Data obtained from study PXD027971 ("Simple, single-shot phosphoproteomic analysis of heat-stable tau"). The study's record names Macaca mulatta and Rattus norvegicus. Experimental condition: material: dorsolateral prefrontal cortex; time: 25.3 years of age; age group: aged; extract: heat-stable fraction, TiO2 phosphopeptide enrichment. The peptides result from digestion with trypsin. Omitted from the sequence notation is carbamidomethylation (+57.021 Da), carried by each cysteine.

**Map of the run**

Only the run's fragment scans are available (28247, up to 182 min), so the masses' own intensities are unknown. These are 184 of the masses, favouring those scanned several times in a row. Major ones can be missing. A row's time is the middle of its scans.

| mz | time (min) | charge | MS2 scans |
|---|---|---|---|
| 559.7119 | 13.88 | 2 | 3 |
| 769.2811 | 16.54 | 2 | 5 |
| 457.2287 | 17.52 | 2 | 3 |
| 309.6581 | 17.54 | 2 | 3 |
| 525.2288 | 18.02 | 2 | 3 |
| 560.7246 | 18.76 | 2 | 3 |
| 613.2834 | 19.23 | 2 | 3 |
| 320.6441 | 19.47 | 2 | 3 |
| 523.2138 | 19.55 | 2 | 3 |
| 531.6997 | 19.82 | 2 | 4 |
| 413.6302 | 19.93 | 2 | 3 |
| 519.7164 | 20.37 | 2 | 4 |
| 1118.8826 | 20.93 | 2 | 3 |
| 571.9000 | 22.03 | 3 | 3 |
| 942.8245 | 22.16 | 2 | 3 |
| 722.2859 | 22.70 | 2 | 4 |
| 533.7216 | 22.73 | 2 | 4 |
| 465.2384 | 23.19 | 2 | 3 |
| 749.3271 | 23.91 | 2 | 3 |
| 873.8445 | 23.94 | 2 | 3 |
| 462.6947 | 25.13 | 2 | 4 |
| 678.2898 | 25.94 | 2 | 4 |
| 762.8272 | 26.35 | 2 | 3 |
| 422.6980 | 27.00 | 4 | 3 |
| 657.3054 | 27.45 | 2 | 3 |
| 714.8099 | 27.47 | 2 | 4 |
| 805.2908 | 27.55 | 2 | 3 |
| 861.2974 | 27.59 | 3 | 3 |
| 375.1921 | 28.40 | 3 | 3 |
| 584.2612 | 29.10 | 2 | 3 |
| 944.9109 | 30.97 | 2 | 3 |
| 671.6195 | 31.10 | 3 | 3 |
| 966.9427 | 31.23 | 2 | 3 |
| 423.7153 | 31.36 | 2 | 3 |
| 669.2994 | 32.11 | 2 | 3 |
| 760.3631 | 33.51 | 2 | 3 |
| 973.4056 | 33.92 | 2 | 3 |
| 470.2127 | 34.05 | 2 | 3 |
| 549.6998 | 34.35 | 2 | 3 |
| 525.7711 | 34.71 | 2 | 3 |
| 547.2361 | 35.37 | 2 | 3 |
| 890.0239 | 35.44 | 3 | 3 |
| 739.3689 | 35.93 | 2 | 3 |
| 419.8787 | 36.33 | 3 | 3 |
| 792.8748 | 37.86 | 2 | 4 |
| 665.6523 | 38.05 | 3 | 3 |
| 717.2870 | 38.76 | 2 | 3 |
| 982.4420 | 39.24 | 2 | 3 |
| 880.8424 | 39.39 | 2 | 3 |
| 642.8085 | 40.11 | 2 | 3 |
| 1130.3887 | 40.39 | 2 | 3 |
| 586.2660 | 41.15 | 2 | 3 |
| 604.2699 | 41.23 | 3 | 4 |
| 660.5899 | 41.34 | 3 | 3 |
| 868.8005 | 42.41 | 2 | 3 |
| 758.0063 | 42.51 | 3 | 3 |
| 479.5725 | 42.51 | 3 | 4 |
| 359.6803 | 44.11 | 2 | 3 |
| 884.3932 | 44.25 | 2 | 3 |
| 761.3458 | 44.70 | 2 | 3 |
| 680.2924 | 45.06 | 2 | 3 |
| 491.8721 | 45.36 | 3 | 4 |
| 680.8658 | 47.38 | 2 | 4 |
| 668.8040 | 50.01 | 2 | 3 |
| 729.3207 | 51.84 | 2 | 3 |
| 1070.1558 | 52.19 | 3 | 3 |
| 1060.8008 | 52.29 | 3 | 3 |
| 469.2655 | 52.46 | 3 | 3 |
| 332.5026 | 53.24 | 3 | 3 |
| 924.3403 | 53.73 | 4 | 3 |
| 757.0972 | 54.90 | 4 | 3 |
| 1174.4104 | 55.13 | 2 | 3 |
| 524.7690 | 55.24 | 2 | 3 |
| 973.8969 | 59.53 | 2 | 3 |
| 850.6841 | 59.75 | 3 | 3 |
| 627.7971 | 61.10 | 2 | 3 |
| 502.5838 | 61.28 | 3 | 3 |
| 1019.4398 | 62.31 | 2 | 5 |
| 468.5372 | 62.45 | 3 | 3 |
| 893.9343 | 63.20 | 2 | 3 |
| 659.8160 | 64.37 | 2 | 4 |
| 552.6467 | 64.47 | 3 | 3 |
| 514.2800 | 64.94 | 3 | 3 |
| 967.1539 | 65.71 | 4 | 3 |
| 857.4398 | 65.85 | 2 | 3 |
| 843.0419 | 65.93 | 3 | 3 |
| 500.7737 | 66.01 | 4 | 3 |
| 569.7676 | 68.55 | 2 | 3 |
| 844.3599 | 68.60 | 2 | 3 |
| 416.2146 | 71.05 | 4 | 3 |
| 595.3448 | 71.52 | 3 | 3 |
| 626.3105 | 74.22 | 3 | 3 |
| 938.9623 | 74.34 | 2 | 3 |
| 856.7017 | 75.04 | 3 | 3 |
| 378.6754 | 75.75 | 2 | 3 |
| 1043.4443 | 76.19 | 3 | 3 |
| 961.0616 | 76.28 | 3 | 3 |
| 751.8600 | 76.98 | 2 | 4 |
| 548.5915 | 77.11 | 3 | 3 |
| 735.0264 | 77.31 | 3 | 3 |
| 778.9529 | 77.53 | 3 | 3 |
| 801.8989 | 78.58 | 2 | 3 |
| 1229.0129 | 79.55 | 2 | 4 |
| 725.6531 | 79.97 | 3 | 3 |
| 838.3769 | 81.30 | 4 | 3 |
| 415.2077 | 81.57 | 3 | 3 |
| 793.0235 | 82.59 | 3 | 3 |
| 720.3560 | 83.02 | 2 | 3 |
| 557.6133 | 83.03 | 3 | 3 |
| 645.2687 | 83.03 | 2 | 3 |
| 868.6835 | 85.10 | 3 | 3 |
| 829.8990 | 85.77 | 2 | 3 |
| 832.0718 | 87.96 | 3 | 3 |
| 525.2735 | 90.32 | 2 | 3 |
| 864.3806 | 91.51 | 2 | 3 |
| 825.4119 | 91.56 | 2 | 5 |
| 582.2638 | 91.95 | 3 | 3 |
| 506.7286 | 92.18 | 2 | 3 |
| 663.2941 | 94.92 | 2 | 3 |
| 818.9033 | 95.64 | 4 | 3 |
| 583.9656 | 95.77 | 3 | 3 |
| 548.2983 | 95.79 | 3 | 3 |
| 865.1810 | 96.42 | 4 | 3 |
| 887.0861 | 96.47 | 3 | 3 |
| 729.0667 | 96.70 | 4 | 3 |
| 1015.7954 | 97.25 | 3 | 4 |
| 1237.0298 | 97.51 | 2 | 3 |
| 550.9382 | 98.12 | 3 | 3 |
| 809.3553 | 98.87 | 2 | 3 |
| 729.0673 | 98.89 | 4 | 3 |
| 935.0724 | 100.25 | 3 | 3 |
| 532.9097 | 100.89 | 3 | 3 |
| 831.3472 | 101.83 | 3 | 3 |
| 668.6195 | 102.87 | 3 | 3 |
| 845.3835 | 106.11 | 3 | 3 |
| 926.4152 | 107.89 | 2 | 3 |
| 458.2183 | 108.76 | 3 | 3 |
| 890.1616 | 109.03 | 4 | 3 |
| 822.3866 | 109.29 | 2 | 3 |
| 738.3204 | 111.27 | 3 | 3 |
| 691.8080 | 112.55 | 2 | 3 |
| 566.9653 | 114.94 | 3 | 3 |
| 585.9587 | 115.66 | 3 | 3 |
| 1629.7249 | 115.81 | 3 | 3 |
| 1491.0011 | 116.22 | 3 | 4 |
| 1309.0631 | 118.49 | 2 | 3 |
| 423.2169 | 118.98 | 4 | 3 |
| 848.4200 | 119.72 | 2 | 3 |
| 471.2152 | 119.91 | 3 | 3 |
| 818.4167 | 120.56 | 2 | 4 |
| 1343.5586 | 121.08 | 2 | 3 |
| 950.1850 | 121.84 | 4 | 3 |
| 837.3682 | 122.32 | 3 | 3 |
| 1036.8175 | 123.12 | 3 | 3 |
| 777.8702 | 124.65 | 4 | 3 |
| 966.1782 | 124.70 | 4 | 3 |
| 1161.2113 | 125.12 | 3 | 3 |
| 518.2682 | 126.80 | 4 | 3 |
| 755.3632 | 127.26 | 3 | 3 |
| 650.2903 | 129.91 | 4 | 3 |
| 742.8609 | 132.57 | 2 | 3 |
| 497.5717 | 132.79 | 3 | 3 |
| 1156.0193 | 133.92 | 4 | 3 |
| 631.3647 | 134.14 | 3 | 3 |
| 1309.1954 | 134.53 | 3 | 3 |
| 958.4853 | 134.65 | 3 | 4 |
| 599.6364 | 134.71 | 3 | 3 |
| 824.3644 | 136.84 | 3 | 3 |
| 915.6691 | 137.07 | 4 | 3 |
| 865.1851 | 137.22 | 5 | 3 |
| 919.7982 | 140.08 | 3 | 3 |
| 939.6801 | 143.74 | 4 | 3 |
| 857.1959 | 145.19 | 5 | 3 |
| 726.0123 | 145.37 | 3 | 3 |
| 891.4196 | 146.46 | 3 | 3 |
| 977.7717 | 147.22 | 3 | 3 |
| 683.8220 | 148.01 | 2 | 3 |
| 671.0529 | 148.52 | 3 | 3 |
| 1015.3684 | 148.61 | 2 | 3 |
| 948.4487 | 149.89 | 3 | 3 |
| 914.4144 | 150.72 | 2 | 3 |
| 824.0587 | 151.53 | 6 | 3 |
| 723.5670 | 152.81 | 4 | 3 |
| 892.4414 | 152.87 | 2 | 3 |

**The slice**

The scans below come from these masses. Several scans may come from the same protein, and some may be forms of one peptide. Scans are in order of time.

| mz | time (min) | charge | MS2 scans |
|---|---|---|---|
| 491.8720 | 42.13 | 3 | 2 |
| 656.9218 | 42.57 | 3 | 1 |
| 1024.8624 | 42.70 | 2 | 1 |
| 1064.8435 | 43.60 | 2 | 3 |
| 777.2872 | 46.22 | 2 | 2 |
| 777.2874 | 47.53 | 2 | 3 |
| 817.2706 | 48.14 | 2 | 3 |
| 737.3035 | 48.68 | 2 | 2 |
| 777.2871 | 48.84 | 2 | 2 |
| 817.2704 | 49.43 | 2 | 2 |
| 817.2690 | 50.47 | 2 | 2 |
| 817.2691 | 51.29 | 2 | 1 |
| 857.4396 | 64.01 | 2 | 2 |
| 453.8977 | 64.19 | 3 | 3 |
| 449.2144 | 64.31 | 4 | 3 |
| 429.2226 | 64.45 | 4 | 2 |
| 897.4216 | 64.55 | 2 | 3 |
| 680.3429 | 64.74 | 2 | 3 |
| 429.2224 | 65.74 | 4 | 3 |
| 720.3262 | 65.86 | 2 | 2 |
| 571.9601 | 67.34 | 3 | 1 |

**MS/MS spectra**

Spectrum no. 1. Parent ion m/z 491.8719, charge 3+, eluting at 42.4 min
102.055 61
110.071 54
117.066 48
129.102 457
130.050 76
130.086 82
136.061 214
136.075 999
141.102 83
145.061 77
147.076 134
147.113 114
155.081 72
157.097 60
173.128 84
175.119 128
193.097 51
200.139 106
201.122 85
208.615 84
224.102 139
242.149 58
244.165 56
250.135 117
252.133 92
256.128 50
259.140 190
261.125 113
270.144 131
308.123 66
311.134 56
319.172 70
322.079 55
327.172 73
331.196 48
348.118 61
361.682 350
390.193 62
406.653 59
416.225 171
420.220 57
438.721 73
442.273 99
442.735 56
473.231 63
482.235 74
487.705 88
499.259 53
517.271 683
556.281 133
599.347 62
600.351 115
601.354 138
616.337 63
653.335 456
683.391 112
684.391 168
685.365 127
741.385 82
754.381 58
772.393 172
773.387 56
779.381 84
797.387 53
Fragment ions: y1 (175.119) | y3 (319.172) | y4 (416.225) | y4++ (208.615) | b2 (145.061) | b3 (308.123) | y5-H3PO4 (499.259) | y5-H3PO4++ (250.135) | y6-H3PO4 (556.281) | y7-H3PO4 (653.335) | y7-H3PO4++ (327.172) | y9-H3PO4 (797.387) | y10-H2O++ (487.705) | a2 (117.066) | imm. Y (136.075)
Assignment: SGYSSPGSPGT(ph)PGSR (confidence 95%)
From: Microtubule-associated protein tau (MAPT, P57786)

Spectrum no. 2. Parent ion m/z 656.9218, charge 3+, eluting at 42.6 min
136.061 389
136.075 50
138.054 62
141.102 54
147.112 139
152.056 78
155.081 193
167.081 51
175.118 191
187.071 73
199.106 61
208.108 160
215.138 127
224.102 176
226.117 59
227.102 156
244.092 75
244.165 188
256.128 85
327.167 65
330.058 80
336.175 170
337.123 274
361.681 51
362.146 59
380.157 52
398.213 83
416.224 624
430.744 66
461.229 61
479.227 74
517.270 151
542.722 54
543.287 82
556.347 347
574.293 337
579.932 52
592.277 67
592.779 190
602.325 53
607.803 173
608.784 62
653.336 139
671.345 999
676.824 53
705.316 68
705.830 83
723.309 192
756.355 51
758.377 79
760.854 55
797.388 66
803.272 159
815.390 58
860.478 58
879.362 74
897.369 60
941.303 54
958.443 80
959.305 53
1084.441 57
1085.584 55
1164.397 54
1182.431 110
Fragment ions: y1 (175.118) | y4 (416.224) | y5 (517.270) | y6 (574.293) | y7 (671.345) | y7++ (336.175) | y8 (758.377) | b7 (723.309) | y4-H2O (398.213) | y7-H2O (653.336) | y9-H2O (797.388) | internal PGT (256.128) | imm. Y (136.075)
Assignment: SGDRSGYS(ph)S(ph)PGSPGTPGSR (confidence 35%) / SGDRSGYSS(ph)PGS(ph)PGTPGSR (confidence 15%) / SGDRSGY(ph)SS(ph)PGSPGTPGSR (confidence 15%) / SGDRS(ph)GYSS(ph)PGSPGTPGSR (confidence 10%)
From: Microtubule-associated protein tau (MAPT, P57786), if the peptide is right

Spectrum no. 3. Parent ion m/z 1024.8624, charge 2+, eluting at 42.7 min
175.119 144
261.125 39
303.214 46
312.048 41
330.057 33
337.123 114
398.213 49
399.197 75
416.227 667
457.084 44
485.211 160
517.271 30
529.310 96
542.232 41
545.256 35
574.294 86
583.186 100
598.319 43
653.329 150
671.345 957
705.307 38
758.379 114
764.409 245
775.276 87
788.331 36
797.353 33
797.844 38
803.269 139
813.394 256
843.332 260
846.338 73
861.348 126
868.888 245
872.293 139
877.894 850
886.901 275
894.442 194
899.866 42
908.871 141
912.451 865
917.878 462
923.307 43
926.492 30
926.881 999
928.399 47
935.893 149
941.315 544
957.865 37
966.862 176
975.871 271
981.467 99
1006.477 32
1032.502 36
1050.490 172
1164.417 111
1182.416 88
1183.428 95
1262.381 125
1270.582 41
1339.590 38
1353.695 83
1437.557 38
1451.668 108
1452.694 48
Fragment ions: y1 (175.119) | y4 (416.227) | y5 (517.271) | y6 (574.294) | y7 (671.345) | y8 (758.379) | y10 (912.451) | b5 (583.186) | b7 (803.269) | y4-H2O (398.213) | y4-NH3 (399.197) | y7-H2O (653.329) | y10-H2O (894.442) | y11-H3PO4 (981.467) | y16-H3PO4++ (846.338) | b5-H3PO4 (485.211) | b6-H3PO4 (542.232) | b8-H3PO4 (872.293) | a7 (775.276) | p-H3PO4++ (975.871)
Assignment: SGDRS(ph)GYS(ph)S(ph)PGSPGTPGSR (confidence 85%) / S(ph)GDRSGYS(ph)S(ph)PGSPGTPGSR (confidence 10%)
From: Microtubule-associated protein tau (MAPT, P57786)

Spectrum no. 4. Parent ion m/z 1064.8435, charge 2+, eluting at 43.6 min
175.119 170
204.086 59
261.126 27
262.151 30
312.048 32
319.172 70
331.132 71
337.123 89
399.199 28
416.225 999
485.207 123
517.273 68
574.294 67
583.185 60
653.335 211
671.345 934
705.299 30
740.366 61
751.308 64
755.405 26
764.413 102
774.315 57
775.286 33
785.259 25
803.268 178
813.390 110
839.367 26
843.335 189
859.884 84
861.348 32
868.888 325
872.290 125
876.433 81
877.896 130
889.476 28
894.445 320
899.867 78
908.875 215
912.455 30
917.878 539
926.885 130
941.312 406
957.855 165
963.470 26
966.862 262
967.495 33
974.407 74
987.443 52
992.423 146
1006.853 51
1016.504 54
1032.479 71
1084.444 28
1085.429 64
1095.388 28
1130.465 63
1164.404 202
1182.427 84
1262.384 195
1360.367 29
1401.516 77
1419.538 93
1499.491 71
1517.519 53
Compared with scan 3, this peptide measures about 79.96 Da heavier. The peaks in common include that scan's b5, b7, y1, y4, y5, y6 and y7. Shifted by that mass: scan 3's y10 to 992.423.
Fragment ions: y1 (175.119) | y2 (262.151) | y3 (319.172) | y4 (416.225) | y5 (517.273) | y6 (574.294) | y7 (671.345) | y10 (992.423) | b5 (583.185) | b7 (803.268) | y4-NH3 (399.199) | y7-H2O (653.335) | y8-H3PO4 (740.366) | y10-H3PO4 (894.445) | y10-H2O (974.407) | b5-H3PO4 (485.207) | b7-H3PO4 (705.299) | b7-H2O (785.259) | b8-H3PO4 (872.290) | b12-H3PO4 (1360.367)
Assignment: SGDRS(ph)GYS(ph)S(ph)PGS(ph)PGTPGSR (confidence 70%) / S(ph)GDRSGYS(ph)S(ph)PGS(ph)PGTPGSR (confidence 20%)
From: Microtubule-associated protein tau (MAPT, P57786)

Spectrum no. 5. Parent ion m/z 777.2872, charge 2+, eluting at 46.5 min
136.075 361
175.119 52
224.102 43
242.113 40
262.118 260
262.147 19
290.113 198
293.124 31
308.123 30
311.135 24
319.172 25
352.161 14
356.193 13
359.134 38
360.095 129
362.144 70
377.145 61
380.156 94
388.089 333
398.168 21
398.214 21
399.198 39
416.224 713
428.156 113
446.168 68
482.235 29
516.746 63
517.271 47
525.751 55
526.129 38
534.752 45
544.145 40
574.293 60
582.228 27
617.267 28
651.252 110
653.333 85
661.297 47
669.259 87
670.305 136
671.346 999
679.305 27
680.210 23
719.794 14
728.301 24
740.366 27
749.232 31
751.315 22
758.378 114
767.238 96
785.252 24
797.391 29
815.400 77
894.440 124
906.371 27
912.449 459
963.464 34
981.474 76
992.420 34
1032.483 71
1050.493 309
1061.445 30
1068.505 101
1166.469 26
Against scan 1, this peptide measures about 79.97 Da heavier. Recurring here: scan 1's y1, y3 and y4. Shifted by that mass: scan 1's b3 to 388.089.
Fragment ions: y1 (175.119) | y2 (262.147) | y3 (319.172) | y4 (416.224) | y5 (517.271) | y6 (574.293) | y7 (671.346) | y8 (758.378) | y9 (815.400) | y10 (912.449) | b3 (388.089) | y4-H2O (398.214) | y4-NH3 (399.198) | y7-H2O (653.333) | y8-H2O (740.366) | y9-H2O (797.391) | y10-H2O (894.440) | y11-H3PO4 (981.474) | y11-H2O (1061.445) | y12-H3PO4 (1068.505) | y12-H3PO4++ (534.752) | b3-H3PO4 (290.113) | b4-H3PO4 (377.145) | b5-H3PO4 (544.145) | b8-H3PO4 (785.252) | a3 (360.095) | p-H3PO4++ (728.301) | internal PGS-H2O (224.102) | internal PGS (242.113) | internal GYS (308.123) | imm. Y (136.075)
Assignment: S(ph)GYSS(ph)PGSPGTPGSR (confidence 98%)
From: Microtubule-associated protein tau (MAPT, P57786)

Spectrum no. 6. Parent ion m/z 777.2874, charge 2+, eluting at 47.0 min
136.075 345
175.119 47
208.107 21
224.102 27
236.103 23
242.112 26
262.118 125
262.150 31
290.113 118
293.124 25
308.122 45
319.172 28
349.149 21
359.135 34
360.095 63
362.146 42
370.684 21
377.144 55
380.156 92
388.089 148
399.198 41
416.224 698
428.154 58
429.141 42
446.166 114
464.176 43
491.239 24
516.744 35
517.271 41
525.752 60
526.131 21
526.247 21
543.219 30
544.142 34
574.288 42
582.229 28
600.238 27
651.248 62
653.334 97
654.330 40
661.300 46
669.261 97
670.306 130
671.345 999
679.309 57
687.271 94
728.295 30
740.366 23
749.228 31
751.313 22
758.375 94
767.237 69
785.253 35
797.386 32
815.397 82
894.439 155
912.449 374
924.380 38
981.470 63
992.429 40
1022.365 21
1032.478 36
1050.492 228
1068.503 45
The same precursor as scan 5. Recurring here: scan 5's y3, y4, y5, y6, y7, y8, y9 and y10.
Fragment ions: y1 (175.119) | y2 (262.150) | y3 (319.172) | y4 (416.224) | y5 (517.271) | y6 (574.288) | y7 (671.345) | y8 (758.375) | y9 (815.397) | y10 (912.449) | b3 (388.089) | y4-NH3 (399.198) | y7-H2O (653.334) | y8-H2O (740.366) | y8-H2O++ (370.684) | y9-H2O (797.386) | y10-H2O (894.439) | y11-H3PO4 (981.470) | y11-H3PO4++ (491.239) | y12-H3PO4 (1068.503) | b3-H3PO4 (290.113) | b4-H3PO4 (377.144) | b5-H3PO4 (544.142) | b8-H3PO4 (785.253) | a3 (360.095) | p-H3PO4++ (728.295) | internal PGS-H2O (224.102) | internal PGS (242.112) | internal GYS (308.122) | imm. Y (136.075)
Assignment: S(ph)GYSS(ph)PGSPGTPGSR (confidence 85%) / SGYS(ph)S(ph)PGSPGTPGSR (confidence 10%)
From: Microtubule-associated protein tau (MAPT, P57786)

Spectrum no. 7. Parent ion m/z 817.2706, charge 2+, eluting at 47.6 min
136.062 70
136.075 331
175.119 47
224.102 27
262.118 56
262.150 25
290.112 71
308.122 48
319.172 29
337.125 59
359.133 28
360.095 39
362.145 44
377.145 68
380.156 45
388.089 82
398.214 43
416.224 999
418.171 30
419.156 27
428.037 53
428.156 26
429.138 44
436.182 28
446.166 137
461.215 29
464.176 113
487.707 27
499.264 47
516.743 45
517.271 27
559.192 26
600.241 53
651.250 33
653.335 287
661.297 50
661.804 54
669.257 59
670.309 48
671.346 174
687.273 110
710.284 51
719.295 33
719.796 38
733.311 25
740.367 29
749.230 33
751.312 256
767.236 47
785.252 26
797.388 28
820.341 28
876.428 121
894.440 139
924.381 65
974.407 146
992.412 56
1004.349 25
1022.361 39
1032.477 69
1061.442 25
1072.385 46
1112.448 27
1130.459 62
Fragment ions: y1 (175.119) | y2 (262.150) | y3 (319.172) | y4 (416.224) | y7 (751.312) | y10 (1072.385) | b3 (308.122) | y4-H2O (398.214) | y5-H3PO4 (499.264) | y7-H3PO4 (653.335) | y8-H3PO4 (820.341) | y10-H3PO4 (974.407) | y10-H3PO4++ (487.707) | y11-H3PO4 (1061.442) | b3-H2O (290.112) | b4-H3PO4 (377.145) | b5-H3PO4 (464.176) | b8-H3PO4 (785.252) | internal GYS(ph) (388.089) | imm. Y (136.075)
Assignment: SGYS(ph)SPGS(ph)PGT(ph)PGSR (confidence 30%) / S(ph)GYSSPGS(ph)PGT(ph)PGSR (confidence 20%) / SGYS(ph)S(ph)PGSPGT(ph)PGSR (confidence 20%) / S(ph)GYSS(ph)PGSPGT(ph)PGSR (confidence 15%)
From: Microtubule-associated protein tau (MAPT, P57786)

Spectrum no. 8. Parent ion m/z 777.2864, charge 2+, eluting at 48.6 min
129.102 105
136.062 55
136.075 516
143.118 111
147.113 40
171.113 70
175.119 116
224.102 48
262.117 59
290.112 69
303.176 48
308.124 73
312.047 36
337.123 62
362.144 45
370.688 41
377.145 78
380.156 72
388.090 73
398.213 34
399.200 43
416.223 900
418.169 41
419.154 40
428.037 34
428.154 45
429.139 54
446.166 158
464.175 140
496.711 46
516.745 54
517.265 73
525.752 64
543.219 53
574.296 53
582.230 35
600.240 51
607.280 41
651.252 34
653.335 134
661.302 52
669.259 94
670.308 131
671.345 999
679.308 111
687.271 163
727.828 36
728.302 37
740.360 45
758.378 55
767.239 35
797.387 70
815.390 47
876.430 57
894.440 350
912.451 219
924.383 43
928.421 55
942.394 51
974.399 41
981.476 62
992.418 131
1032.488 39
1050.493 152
The same precursor as scan 5, but 2 min later. A modification may sit on another residue here, which would move the fragments between the two sites. The peaks in common include scan 5's y1, y4, y5, y6 and y7.
Fragment ions: y1 (175.119) | y4 (416.223) | y5 (517.265) | y6 (574.296) | y7 (671.345) | y10 (992.418) | y10++ (496.711) | b3 (308.124) | y4-H2O (398.213) | y4-NH3 (399.200) | y7-H2O (653.335) | y8-H3PO4 (740.360) | y8-H3PO4++ (370.688) | y9-H3PO4 (797.387) | y10-H3PO4 (894.440) | y10-H2O (974.399) | y11-H3PO4 (981.476) | b3-H2O (290.112) | b4-H3PO4 (377.145) | b5-H3PO4 (464.175) | p-H3PO4++ (728.302) | internal GYS(ph) (388.090) | imm. Y (136.075)
Assignment: SGYS(ph)SPGS(ph)PGTPGSR (confidence 75%) / S(ph)GYSSPGS(ph)PGTPGSR (confidence 15%) / SGYSS(ph)PGS(ph)PGTPGSR (confidence 10%)
From: Microtubule-associated protein tau (MAPT, P57786)

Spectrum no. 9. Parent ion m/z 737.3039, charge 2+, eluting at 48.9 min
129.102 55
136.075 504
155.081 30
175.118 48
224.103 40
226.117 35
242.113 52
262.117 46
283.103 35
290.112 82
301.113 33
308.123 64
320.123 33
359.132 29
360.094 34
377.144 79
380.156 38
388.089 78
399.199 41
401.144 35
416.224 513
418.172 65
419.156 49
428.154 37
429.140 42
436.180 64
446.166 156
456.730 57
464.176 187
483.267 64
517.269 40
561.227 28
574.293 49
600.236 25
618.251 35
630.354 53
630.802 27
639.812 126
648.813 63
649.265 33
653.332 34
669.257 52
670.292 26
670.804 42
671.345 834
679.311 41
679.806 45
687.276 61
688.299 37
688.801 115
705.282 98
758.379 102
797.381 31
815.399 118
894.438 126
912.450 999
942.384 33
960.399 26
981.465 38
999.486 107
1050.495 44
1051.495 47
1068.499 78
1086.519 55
Against scan 5, the neutral mass is about 79.97 Da lighter. Shared peaks include that scan's y1, y4, y5, y6, y7, y8, y9 and y10.
Fragment ions: y1 (175.118) | y4 (416.224) | y5 (517.269) | y6 (574.293) | y7 (671.345) | y8 (758.379) | y9 (815.399) | y10 (912.450) | y10++ (456.730) | y11 (999.486) | y12 (1086.519) | b3 (388.089) | y4-NH3 (399.199) | y7-H2O (653.332) | y9-H2O (797.381) | y10-H2O (894.438) | y11-H2O (981.465) | y12-H2O (1068.499) | b3-H3PO4 (290.112) | b4-H3PO4 (377.144) | b5-H3PO4 (464.176) | b6-H3PO4 (561.227) | b7-H3PO4 (618.251) | b8-H3PO4 (705.282) | b11-H3PO4 (960.399) | a3 (360.094) | internal PG (155.081) | internal SPG-H2O (224.103) | internal SPG (242.113) | internal GYS (308.123) | imm. Y (136.075)
Assignment: S(ph)GYSSPGSPGTPGSR (confidence 60%) / SGYS(ph)SPGSPGTPGSR (confidence 35%)
From: Microtubule-associated protein tau (MAPT, P57786)

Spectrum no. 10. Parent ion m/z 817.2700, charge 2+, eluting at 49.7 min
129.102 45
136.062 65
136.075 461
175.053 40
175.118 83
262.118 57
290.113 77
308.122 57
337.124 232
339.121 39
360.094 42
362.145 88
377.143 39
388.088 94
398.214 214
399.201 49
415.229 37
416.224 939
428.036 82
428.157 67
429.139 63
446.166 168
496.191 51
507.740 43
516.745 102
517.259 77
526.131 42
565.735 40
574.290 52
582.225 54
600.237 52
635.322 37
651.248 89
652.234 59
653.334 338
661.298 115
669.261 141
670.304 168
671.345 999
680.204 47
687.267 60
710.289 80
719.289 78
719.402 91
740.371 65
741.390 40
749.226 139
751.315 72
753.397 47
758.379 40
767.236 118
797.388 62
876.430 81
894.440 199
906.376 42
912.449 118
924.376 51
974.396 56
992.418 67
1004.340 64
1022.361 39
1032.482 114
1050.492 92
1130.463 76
Relative to scan 6, this peptide measures about 79.97 Da heavier. Recurring here: that scan's y1, y4, y6 and y7. Moved by the same mass: scan 6's y10 to 992.418.
Fragment ions: y1 (175.118) | y4 (416.224) | y6 (574.290) | y7 (671.345) | y10 (992.418) | b3 (308.122) | y4-H2O (398.214) | y4-NH3 (399.201) | y7-H2O (653.334) | y8-H3PO4 (740.371) | y9-H3PO4 (797.388) | y10-H3PO4 (894.440) | b3-H2O (290.113) | b4-H3PO4 (377.143) | internal GYS(ph) (388.088) | imm. Y (136.075)
Assignment: SGYS(ph)S(ph)PGS(ph)PGTPGSR (confidence 65%) / S(ph)GYSS(ph)PGS(ph)PGTPGSR (confidence 30%)
From: Microtubule-associated protein tau (MAPT, P57786)

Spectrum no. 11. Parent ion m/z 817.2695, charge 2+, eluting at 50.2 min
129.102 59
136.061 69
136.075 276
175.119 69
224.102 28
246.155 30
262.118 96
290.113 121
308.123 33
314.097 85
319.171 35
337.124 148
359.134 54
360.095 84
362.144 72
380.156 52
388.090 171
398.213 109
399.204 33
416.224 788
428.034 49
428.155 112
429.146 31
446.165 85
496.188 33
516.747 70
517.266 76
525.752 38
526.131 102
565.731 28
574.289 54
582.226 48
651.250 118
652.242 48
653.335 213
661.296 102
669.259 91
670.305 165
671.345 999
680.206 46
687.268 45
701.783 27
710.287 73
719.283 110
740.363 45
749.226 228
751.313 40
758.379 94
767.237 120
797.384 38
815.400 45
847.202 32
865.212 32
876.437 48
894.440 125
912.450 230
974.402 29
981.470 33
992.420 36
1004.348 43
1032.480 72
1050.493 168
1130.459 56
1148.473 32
Relative to scan 6, this peptide measures about 79.96 Da heavier. The peaks in common include scan 6's y3, y4, y5, y6, y7, y8, y9 and y10.
Fragment ions: y1 (175.119) | y3 (319.171) | y4 (416.224) | y5 (517.266) | y6 (574.289) | y7 (671.345) | y8 (758.379) | y9 (815.400) | y10 (912.450) | b3 (388.090) | y4-H2O (398.213) | y7-H2O (653.335) | y8-H2O (740.363) | y9-H2O (797.384) | y10-H2O (894.440) | y11-H3PO4 (981.470) | y12-H3PO4 (1148.473) | b3-H3PO4 (290.113) | b8-H3PO4 (865.212) | a3 (360.095) | imm. Y (136.075)
Assignment: S(ph)GYS(ph)S(ph)PGSPGTPGSR (confidence 55%) / SGY(ph)S(ph)S(ph)PGSPGTPGSR (confidence 35%)
From: Microtubule-associated protein tau (MAPT, P57786)

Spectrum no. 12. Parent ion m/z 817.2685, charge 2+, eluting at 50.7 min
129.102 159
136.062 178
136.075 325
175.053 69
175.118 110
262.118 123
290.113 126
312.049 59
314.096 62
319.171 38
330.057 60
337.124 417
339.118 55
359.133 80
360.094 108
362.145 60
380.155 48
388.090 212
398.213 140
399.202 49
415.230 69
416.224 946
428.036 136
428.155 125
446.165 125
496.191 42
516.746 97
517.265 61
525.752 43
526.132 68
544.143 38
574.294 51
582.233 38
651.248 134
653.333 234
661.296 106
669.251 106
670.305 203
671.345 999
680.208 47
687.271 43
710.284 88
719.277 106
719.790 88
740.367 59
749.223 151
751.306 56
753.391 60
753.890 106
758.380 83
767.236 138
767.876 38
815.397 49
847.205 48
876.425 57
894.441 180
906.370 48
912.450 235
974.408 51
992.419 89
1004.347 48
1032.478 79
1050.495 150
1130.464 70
Fragment ions: y1 (175.118) | y3 (319.171) | y4 (416.224) | y6 (574.294) | y7 (671.345) | y8 (758.380) | y9 (815.397) | y10 (912.450) | b3 (388.090) | y4-H2O (398.213) | y4-NH3 (399.202) | y7-H2O (653.333) | y8-H2O (740.367) | y10-H2O (894.441) | b3-H3PO4 (290.113) | a3 (360.094) | imm. Y (136.075)
Assignment: S(ph)GYS(ph)S(ph)PGSPGTPGSR (confidence 30%) / S(ph)GYSS(ph)PGS(ph)PGTPGSR (confidence 30%) / SGY(ph)S(ph)S(ph)PGSPGTPGSR (confidence 20%) / SGY(ph)SS(ph)PGS(ph)PGTPGSR (confidence 5%)
From: Microtubule-associated protein tau (MAPT, P57786)

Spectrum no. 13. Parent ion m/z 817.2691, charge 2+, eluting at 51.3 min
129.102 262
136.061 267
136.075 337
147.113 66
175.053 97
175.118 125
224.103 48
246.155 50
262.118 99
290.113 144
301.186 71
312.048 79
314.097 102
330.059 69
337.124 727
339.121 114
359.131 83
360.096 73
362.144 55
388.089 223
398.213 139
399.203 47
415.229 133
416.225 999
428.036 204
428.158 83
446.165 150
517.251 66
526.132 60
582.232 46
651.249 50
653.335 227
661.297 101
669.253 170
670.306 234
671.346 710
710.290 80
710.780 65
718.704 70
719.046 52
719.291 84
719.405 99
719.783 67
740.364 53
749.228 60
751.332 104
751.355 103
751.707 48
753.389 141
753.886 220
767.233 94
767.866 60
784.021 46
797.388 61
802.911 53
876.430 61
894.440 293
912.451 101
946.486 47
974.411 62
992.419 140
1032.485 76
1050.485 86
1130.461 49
Compared with scan 6, this peptide measures about 79.96 Da heavier. Recurring here: scan 6's b3, y1, y4 and y7. Shifted by that mass: that scan's y10 to 992.419.
Fragment ions: y1 (175.118) | y4 (416.225) | y7 (671.346) | y10 (992.419) | b3 (388.089) | y4-H2O (398.213) | y7-H2O (653.335) | y8-H3PO4 (740.364) | y9-H3PO4 (797.388) | y10-H3PO4 (894.440) | y10-H2O (974.411) | b3-H3PO4 (290.113) | a3 (360.096) | imm. Y (136.075)
Assignment: S(ph)GYSS(ph)PGS(ph)PGTPGSR (confidence 60%) / SGY(ph)SS(ph)PGS(ph)PGTPGSR (confidence 15%) / S(ph)GYS(ph)SPGS(ph)PGTPGSR (confidence 10%) / SGYS(ph)S(ph)PGS(ph)PGTPGSR (confidence 5%)
From: Microtubule-associated protein tau (MAPT, P57786)

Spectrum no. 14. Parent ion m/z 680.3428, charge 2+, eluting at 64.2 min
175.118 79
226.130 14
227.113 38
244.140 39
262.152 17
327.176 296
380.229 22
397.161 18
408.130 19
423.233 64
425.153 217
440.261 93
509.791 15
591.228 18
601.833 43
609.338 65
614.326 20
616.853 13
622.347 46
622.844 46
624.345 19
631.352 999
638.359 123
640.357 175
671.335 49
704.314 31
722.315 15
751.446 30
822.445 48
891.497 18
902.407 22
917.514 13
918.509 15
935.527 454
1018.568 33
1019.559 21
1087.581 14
Fragment ions: y1 (175.118) | y4 (440.261) | y6 (638.359) | y7 (751.446) | y9 (935.527) | b2 (244.140) | b3 (425.153) | b6 (722.315) | y4-NH3 (423.233) | y9-H2O (917.514) | y9-NH3 (918.509) | y10-H3PO4 (1018.568) | y10-H3PO4++ (509.791) | b2-H2O (226.130) | b2-NH3 (227.113) | b3-H3PO4 (327.176) | b3-NH3 (408.130) | b5-H2O (591.228) | b6-H3PO4 (624.345) | b6-H2O (704.314) | b8-H3PO4 (822.445) | b8-H2O (902.407) | b11-H3PO4 (1087.581) | a3 (397.161) | p-H3PO4++ (631.352) | p-H2O++ (671.335)
Assignment: SRT(ph)PSLPTPPAR (confidence 99%)
From: Microtubule-associated protein tau (MAPT, P57786)

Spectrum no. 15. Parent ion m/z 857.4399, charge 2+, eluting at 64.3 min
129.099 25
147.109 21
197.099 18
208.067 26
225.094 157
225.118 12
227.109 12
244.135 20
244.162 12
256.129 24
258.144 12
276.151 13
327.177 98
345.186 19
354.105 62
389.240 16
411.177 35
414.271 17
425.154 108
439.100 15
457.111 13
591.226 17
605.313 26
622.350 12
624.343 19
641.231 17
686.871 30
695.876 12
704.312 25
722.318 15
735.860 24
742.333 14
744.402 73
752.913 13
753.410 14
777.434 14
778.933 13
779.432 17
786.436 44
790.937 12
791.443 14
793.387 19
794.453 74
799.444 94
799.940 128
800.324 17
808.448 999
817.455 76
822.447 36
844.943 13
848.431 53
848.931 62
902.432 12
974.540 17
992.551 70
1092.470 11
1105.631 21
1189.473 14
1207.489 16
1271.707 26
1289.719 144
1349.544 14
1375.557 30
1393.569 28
Against scan 14, the neutral mass is about 354.19 Da heavier. Shared peaks include that scan's b3 and b6. Shifted by that mass: that scan's y4 to 794.453 (y7 here), y6 to 992.551 (y9 here), y7 to 1105.631 (y10 here), y9 to 1289.719 (y12 here).
Fragment ions: y2 (244.162) | y7 (794.453) | y9 (992.551) | y10 (1105.631) | y12 (1289.719) | b3 (425.154) | b6 (722.318) | b13++ (735.860) | y7-NH3 (777.434) | y9-H2O (974.540) | y12-H2O (1271.707) | b3-H3PO4 (327.177) | b5-H2O (591.226) | b6-H3PO4 (624.343) | b6-H2O (704.312) | b8-H3PO4 (822.447) | b12-H3PO4++ (622.350) | b13-H3PO4++ (686.871) | p-H3PO4++ (808.448) | p-H2O++ (848.431) | p-NH3++ (848.931)
Assignment: SRT(ph)PSLPTPPAREPK (confidence 60%) / S(ph)RTPSLPTPPAREPK (confidence 25%)
From: Microtubule-associated protein tau (MAPT, P57786)

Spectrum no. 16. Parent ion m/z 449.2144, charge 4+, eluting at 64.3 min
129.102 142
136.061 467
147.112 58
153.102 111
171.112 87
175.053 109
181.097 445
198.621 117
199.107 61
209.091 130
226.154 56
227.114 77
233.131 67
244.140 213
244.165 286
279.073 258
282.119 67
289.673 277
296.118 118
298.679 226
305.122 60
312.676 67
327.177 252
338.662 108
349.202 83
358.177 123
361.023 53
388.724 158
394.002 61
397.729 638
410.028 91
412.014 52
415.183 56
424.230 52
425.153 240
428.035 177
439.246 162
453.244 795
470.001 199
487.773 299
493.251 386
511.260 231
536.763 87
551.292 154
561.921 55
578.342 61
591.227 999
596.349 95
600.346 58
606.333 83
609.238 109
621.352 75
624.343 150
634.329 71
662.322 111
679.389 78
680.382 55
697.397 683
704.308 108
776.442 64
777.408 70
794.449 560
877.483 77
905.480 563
Fragment ions: y1 (147.112) | y2 (244.165) | y5 (600.346) | y6 (697.397) | y6++ (349.202) | y7 (794.449) | y7++ (397.729) | y9++ (536.763) | y9+++ (358.177) | b2 (244.140) | b3 (425.153) | b5 (609.238) | b5++ (305.122) | y1-H2O (129.102) | y2-H2O (226.154) | y6-H2O (679.389) | y7-H2O (776.442) | y7-H2O++ (388.724) | y8-H3PO4 (877.483) | y8-H3PO4++ (439.246) | y9-H3PO4++ (487.773) | b2-NH3 (227.114) | b3-H3PO4 (327.177) | b4-H3PO4 (424.230) | b5-H3PO4 (511.260) | b5-H2O (591.227) | b5-H2O++ (296.118) | b6-H3PO4 (624.343) | b6-H2O (704.308) | b6-H3PO4++ (312.676) | internal T(ph)P (279.073) | internal PPARE (551.292)
Assignment: SRT(ph)PSLPT(ph)PPAREPK (confidence 98%)
From: Microtubule-associated protein tau (MAPT, P57786)

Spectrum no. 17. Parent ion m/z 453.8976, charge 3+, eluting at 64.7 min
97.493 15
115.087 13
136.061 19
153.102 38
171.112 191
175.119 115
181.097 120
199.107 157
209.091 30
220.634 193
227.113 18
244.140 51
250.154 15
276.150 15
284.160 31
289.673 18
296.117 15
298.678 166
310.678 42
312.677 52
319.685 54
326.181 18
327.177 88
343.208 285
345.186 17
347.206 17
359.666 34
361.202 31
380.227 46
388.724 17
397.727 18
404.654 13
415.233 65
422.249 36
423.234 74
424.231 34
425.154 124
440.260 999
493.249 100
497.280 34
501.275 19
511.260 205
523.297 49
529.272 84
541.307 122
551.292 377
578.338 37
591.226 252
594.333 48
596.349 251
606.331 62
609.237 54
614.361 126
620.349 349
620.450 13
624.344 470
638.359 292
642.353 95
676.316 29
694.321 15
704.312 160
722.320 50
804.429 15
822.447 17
The same neutral mass as scan 14, at another charge and at about the same time. Recurring here: scan 14's b2, b3, b6, y1, y4 and y6.
Fragment ions: y1 (175.119) | y3 (343.208) | y4 (440.260) | y4++ (220.634) | y5 (541.307) | y6 (638.359) | y6++ (319.685) | b2 (244.140) | b3 (425.154) | b5 (609.237) | b6 (722.320) | y3-NH3 (326.181) | y4-H2O (422.249) | y4-NH3 (423.234) | y5-H2O (523.297) | y6-H2O (620.349) | y6-H2O++ (310.678) | b2-NH3 (227.113) | b3-H3PO4 (327.177) | b4-H3PO4 (424.231) | b5-H3PO4 (511.260) | b5-H2O (591.226) | b5-H2O++ (296.117) | b6-H3PO4 (624.344) | b6-H2O (704.312) | b6-H3PO4++ (312.677) | b7-H3PO4++ (361.202) | b8-H3PO4 (822.447) | a6 (694.321) | internal PT-CO (171.112) | internal PT-H2O (181.097) | internal PT (199.107)
Assignment: SRT(ph)PSLPTPPAR (confidence 95%)
From: Microtubule-associated protein tau (MAPT, P57786)

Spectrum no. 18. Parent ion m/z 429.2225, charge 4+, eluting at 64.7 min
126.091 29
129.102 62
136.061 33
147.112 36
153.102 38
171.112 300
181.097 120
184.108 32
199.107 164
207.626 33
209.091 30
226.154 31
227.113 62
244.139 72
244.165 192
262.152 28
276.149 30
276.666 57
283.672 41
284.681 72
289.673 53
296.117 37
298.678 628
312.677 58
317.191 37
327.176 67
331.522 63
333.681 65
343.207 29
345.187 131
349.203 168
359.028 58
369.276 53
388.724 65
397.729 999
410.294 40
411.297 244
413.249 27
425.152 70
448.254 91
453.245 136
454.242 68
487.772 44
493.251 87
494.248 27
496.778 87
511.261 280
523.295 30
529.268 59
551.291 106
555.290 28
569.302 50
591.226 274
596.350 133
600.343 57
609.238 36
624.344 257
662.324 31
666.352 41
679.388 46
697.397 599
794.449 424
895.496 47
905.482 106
Against scan 16, the neutral mass is about 79.97 Da lighter. Recurring here: scan 16's b5, y1, y2, y5, y6, y6++, y7 and y7++. Shifted by that mass, divided by the ion's charge: scan 16's y9++ to 496.778, y9+++ to 331.522.
Fragment ions: y1 (147.112) | y2 (244.165) | y5 (600.343) | y6 (697.397) | y6++ (349.203) | y7 (794.449) | y7++ (397.729) | y8 (895.496) | y8++ (448.254) | y9++ (496.778) | y9+++ (331.522) | b2 (244.139) | b3 (425.152) | b5 (609.238) | y1-H2O (129.102) | y2-H2O (226.154) | y6-H2O (679.388) | y7-H2O++ (388.724) | y9-H2O++ (487.772) | b2-NH3 (227.113) | b3-H3PO4 (327.176) | b5-H3PO4 (511.261) | b5-H2O (591.226) | b5-H2O++ (296.117) | b6-H3PO4 (624.344) | b6-H3PO4++ (312.677) | b12-H2O++ (662.324) | internal PT-CO (171.112) | internal PT-H2O (181.097) | internal PT (199.107) | internal PARE (454.242) | internal PPARE (551.291)
Assignment: SRT(ph)PSLPTPPAREPK (confidence 90%) / SRTPS(ph)LPTPPAREPK (confidence 10%)
From: Microtubule-associated protein tau (MAPT, P57786)

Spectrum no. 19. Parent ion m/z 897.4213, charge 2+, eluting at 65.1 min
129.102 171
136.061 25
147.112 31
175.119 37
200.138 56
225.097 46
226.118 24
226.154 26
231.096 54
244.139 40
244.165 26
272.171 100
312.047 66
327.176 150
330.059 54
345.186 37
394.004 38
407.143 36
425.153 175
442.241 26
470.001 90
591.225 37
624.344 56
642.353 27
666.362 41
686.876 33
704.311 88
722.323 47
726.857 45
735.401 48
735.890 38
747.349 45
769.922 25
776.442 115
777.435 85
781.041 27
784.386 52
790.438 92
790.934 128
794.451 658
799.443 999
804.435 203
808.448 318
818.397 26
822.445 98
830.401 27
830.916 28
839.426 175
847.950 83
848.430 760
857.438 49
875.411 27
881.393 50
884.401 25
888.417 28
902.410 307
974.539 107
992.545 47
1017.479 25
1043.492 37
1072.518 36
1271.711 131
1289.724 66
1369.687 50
The same neutral mass as scan 16, at another charge. The peaks in common include that scan's b2, b3, y1, y2 and y7.
Fragment ions: y1 (147.112) | y2 (244.165) | y7 (794.451) | y9 (1072.518) | y12 (1369.687) | b2 (244.139) | b3 (425.153) | b6 (722.323) | y1-H2O (129.102) | y2-H2O (226.154) | y7-H2O (776.442) | y9-H3PO4 (974.539) | y12-H3PO4 (1271.711) | b3-H3PO4 (327.176) | b3-H2O (407.143) | b5-H2O (591.225) | b6-H3PO4 (624.344) | b6-H2O (704.311) | b8-H3PO4 (902.410) | b13-H3PO4++ (726.857) | p-H3PO4++ (848.430) | p-H2O++ (888.417)
Assignment: SRT(ph)PSLPT(ph)PPAREPK (confidence 70%) / S(ph)RTPSLPT(ph)PPAREPK (confidence 20%)
From: Microtubule-associated protein tau (MAPT, P57786)

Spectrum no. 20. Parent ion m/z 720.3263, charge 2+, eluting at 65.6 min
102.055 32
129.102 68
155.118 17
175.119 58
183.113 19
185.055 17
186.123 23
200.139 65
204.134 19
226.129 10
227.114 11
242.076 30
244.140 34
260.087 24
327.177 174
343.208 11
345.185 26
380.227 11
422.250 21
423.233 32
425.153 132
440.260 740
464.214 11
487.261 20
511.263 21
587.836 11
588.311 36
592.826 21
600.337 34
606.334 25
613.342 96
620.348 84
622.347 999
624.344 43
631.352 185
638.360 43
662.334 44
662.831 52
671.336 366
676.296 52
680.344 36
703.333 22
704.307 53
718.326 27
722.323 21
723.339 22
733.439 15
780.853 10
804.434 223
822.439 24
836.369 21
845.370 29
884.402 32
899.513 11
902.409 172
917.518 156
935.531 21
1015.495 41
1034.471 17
Compared with scan 14, the neutral mass is about 79.97 Da heavier. Recurring here: that scan's b2, b3, b6, y1 and y4. Shifted by that mass: that scan's y6 to 718.326, y9 to 1015.495.
Fragment ions: y1 (175.119) | y3 (343.208) | y4 (440.260) | y6 (718.326) | y9 (1015.495) | b2 (244.140) | b3 (425.153) | b6 (722.323) | y4-H2O (422.250) | y4-NH3 (423.233) | y6-H3PO4 (620.348) | y7-H3PO4 (733.439) | y9-H3PO4 (917.518) | b2-H2O (226.129) | b2-NH3 (227.114) | b3-H3PO4 (327.177) | b5-H3PO4 (511.263) | b6-H3PO4 (624.344) | b6-H2O (704.307) | b8-H3PO4 (902.409) | p-H3PO4++ (671.336)
Assignment: SRT(ph)PSLPT(ph)PPAR (confidence 95%)
From: Microtubule-associated protein tau (MAPT, P57786)

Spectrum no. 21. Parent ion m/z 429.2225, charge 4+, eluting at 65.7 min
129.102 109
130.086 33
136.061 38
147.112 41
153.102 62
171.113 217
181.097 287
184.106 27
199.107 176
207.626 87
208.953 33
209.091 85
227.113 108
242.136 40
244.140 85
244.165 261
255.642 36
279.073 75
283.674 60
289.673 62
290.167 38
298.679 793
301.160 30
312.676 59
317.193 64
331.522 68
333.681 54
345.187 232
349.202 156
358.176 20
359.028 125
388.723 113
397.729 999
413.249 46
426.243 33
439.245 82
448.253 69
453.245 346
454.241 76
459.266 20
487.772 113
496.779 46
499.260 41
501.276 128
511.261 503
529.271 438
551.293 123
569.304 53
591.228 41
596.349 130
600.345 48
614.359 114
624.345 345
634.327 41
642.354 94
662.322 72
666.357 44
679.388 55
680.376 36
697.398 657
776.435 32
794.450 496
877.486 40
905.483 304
Same precursor as scan 18. A modification may sit on another residue here, which would move the fragments between the two sites. The peaks in common include that scan's b2, y1, y2, y5, y6, y6++, y7 and y7++.
Fragment ions: y1 (147.112) | y2 (244.165) | y5 (600.345) | y6 (697.398) | y6++ (349.202) | y7 (794.450) | y7++ (397.729) | y9+++ (358.176) | b2 (244.140) | b3 (345.187) | b5 (529.271) | b6 (642.354) | y1-H2O (129.102) | y1-NH3 (130.086) | y6-H2O (679.388) | y6-NH3 (680.376) | y7-H2O (776.435) | y7-H2O++ (388.723) | y8-H3PO4 (877.486) | y8-H3PO4++ (439.245) | y9-H3PO4++ (487.772) | b2-NH3 (227.113) | b5-H2O (511.261) | b6-H2O (624.345) | b6-H2O++ (312.676) | a3 (317.193) | a5 (501.276) | a6 (614.359) | internal TP-CO (171.113) | internal TP-H2O (181.097) | internal TP (199.107) | internal PT(ph) (279.073) | internal PARE (454.241) | internal PPARE (551.293)
Assignment: SRTPSLPT(ph)PPAREPK (confidence 95%)
From: Microtubule-associated protein tau (MAPT, P57786)

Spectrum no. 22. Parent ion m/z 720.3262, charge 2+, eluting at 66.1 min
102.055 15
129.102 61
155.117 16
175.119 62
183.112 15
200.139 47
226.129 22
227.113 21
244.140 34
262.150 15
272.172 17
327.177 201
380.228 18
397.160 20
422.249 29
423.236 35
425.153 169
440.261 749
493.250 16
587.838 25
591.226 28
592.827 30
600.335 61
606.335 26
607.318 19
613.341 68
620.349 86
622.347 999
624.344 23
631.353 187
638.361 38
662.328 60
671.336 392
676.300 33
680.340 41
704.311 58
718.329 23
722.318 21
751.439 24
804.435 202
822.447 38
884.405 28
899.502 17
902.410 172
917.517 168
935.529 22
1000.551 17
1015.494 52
Same precursor as scan 20. The peaks in common include scan 20's b2, b3, b6, y1, y4, y6 and y9.
Fragment ions: y1 (175.119) | y4 (440.261) | y6 (718.329) | y9 (1015.494) | b2 (244.140) | b3 (425.153) | b6 (722.318) | y4-H2O (422.249) | y4-NH3 (423.236) | y6-H3PO4 (620.349) | y9-H3PO4 (917.517) | b2-H2O (226.129) | b2-NH3 (227.113) | b3-H3PO4 (327.177) | b5-H2O (591.226) | b6-H3PO4 (624.344) | b6-H2O (704.311) | b8-H3PO4 (902.410) | a3 (397.160) | p-H3PO4++ (671.336)
Assignment: SRT(ph)PSLPT(ph)PPAR (confidence 85%)
From: Microtubule-associated protein tau (MAPT, P57786)

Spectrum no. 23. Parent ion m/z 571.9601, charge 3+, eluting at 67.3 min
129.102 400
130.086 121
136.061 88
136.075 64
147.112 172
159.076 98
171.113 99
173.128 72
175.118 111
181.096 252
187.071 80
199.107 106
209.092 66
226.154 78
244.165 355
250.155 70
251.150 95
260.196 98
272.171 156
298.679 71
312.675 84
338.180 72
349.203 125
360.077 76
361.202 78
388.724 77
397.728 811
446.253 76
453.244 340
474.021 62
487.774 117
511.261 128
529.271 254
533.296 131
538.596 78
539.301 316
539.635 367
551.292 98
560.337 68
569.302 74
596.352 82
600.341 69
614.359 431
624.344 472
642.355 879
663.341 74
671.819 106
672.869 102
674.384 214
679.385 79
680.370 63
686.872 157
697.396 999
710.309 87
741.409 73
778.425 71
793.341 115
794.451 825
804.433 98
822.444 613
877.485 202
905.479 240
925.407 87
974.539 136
Same neutral mass as scan 18, in a different charge state, but 3 min later. A modification may sit on another residue here, which would move the fragments between the two sites. Shared peaks include scan 18's y1, y2, y5, y6, y6++, y7 and y7++.
Fragment ions: y1 (147.112) | y2 (244.165) | y5 (600.341) | y6 (697.396) | y6++ (349.203) | y7 (794.451) | y7++ (397.728) | b5 (529.271) | b6 (642.355) | y1-H2O (129.102) | y1-NH3 (130.086) | y2-H2O (226.154) | y6-H2O (679.385) | y6-NH3 (680.370) | y7-H2O++ (388.724) | y8-H3PO4 (877.485) | y9-H3PO4 (974.539) | y9-H3PO4++ (487.774) | b5-H2O (511.261) | b6-H2O (624.344) | b6-H2O++ (312.675) | b7-H2O++ (361.202) | b8-H3PO4 (822.444) | b13-H3PO4++ (686.872) | a6 (614.359) | p-H3PO4+++ (539.301) | internal TP-CO (171.113) | internal TP-H2O (181.096) | internal TP (199.107) | internal PPARE (551.292) | p-H3PO4+++ iso1 (539.635)
Assignment: SRTPSLPT(ph)PPAREPK (confidence 99%)
From: Microtubule-associated protein tau (MAPT, P57786)

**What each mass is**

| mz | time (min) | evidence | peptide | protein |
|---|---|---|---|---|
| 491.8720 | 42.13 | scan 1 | SGYSSPGSPGT(ph)PGSR | MAPT |
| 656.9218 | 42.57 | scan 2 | SGDRSGYS(ph)S(ph)PGSPGTPGSR (only a guess) | MAPT, if the peptide is right |
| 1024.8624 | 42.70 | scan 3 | SGDRS(ph)GYS(ph)S(ph)PGSPGTPGSR (site uncertain) | MAPT |
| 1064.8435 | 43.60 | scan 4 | SGDRS(ph)GYS(ph)S(ph)PGS(ph)PGTPGSR (site uncertain) | MAPT |
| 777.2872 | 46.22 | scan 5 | S(ph)GYSS(ph)PGSPGTPGSR | MAPT |
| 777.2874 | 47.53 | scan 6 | S(ph)GYSS(ph)PGSPGTPGSR (site uncertain) | MAPT |
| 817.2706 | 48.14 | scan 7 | SGYS(ph)SPGS(ph)PGT(ph)PGSR (site uncertain) | MAPT |
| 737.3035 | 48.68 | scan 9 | S(ph)GYSSPGSPGTPGSR (site uncertain) | MAPT |
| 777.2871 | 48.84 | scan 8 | SGYS(ph)SPGS(ph)PGTPGSR (site uncertain) | MAPT |
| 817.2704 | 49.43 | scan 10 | SGYS(ph)S(ph)PGS(ph)PGTPGSR (site uncertain) | MAPT |
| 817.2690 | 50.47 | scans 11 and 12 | S(ph)GYS(ph)S(ph)PGSPGTPGSR (site uncertain) | MAPT |
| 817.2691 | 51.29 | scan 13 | S(ph)GYSS(ph)PGS(ph)PGTPGSR (site uncertain) | MAPT |
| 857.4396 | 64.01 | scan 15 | SRT(ph)PSLPTPPAREPK (site uncertain) | MAPT |
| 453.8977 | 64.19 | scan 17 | SRT(ph)PSLPTPPAR | MAPT |
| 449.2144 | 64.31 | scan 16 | SRT(ph)PSLPT(ph)PPAREPK | MAPT |
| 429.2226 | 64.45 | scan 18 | SRT(ph)PSLPTPPAREPK (site uncertain) | MAPT |
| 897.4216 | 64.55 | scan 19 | SRT(ph)PSLPT(ph)PPAREPK (site uncertain) | MAPT |
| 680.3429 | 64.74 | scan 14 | SRT(ph)PSLPTPPAR | MAPT |
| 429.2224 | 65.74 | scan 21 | SRTPSLPT(ph)PPAREPK | MAPT |
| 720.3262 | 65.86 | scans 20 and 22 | SRT(ph)PSLPT(ph)PPAR | MAPT |
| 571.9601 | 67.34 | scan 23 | SRTPSLPT(ph)PPAREPK | MAPT |

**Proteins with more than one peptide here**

- Scans 1, 3, 4, 5, 6, 7, 8, 9, 10, 11, 12, 13, 14, 15, 16, 17, 18, 19, 20, 21, 22 and 23: 4 peptides of Microtubule-associated protein tau (MAPT, P57786). These scans cover residues 209-242 of its 459 residues. Scan 2 may belong here too.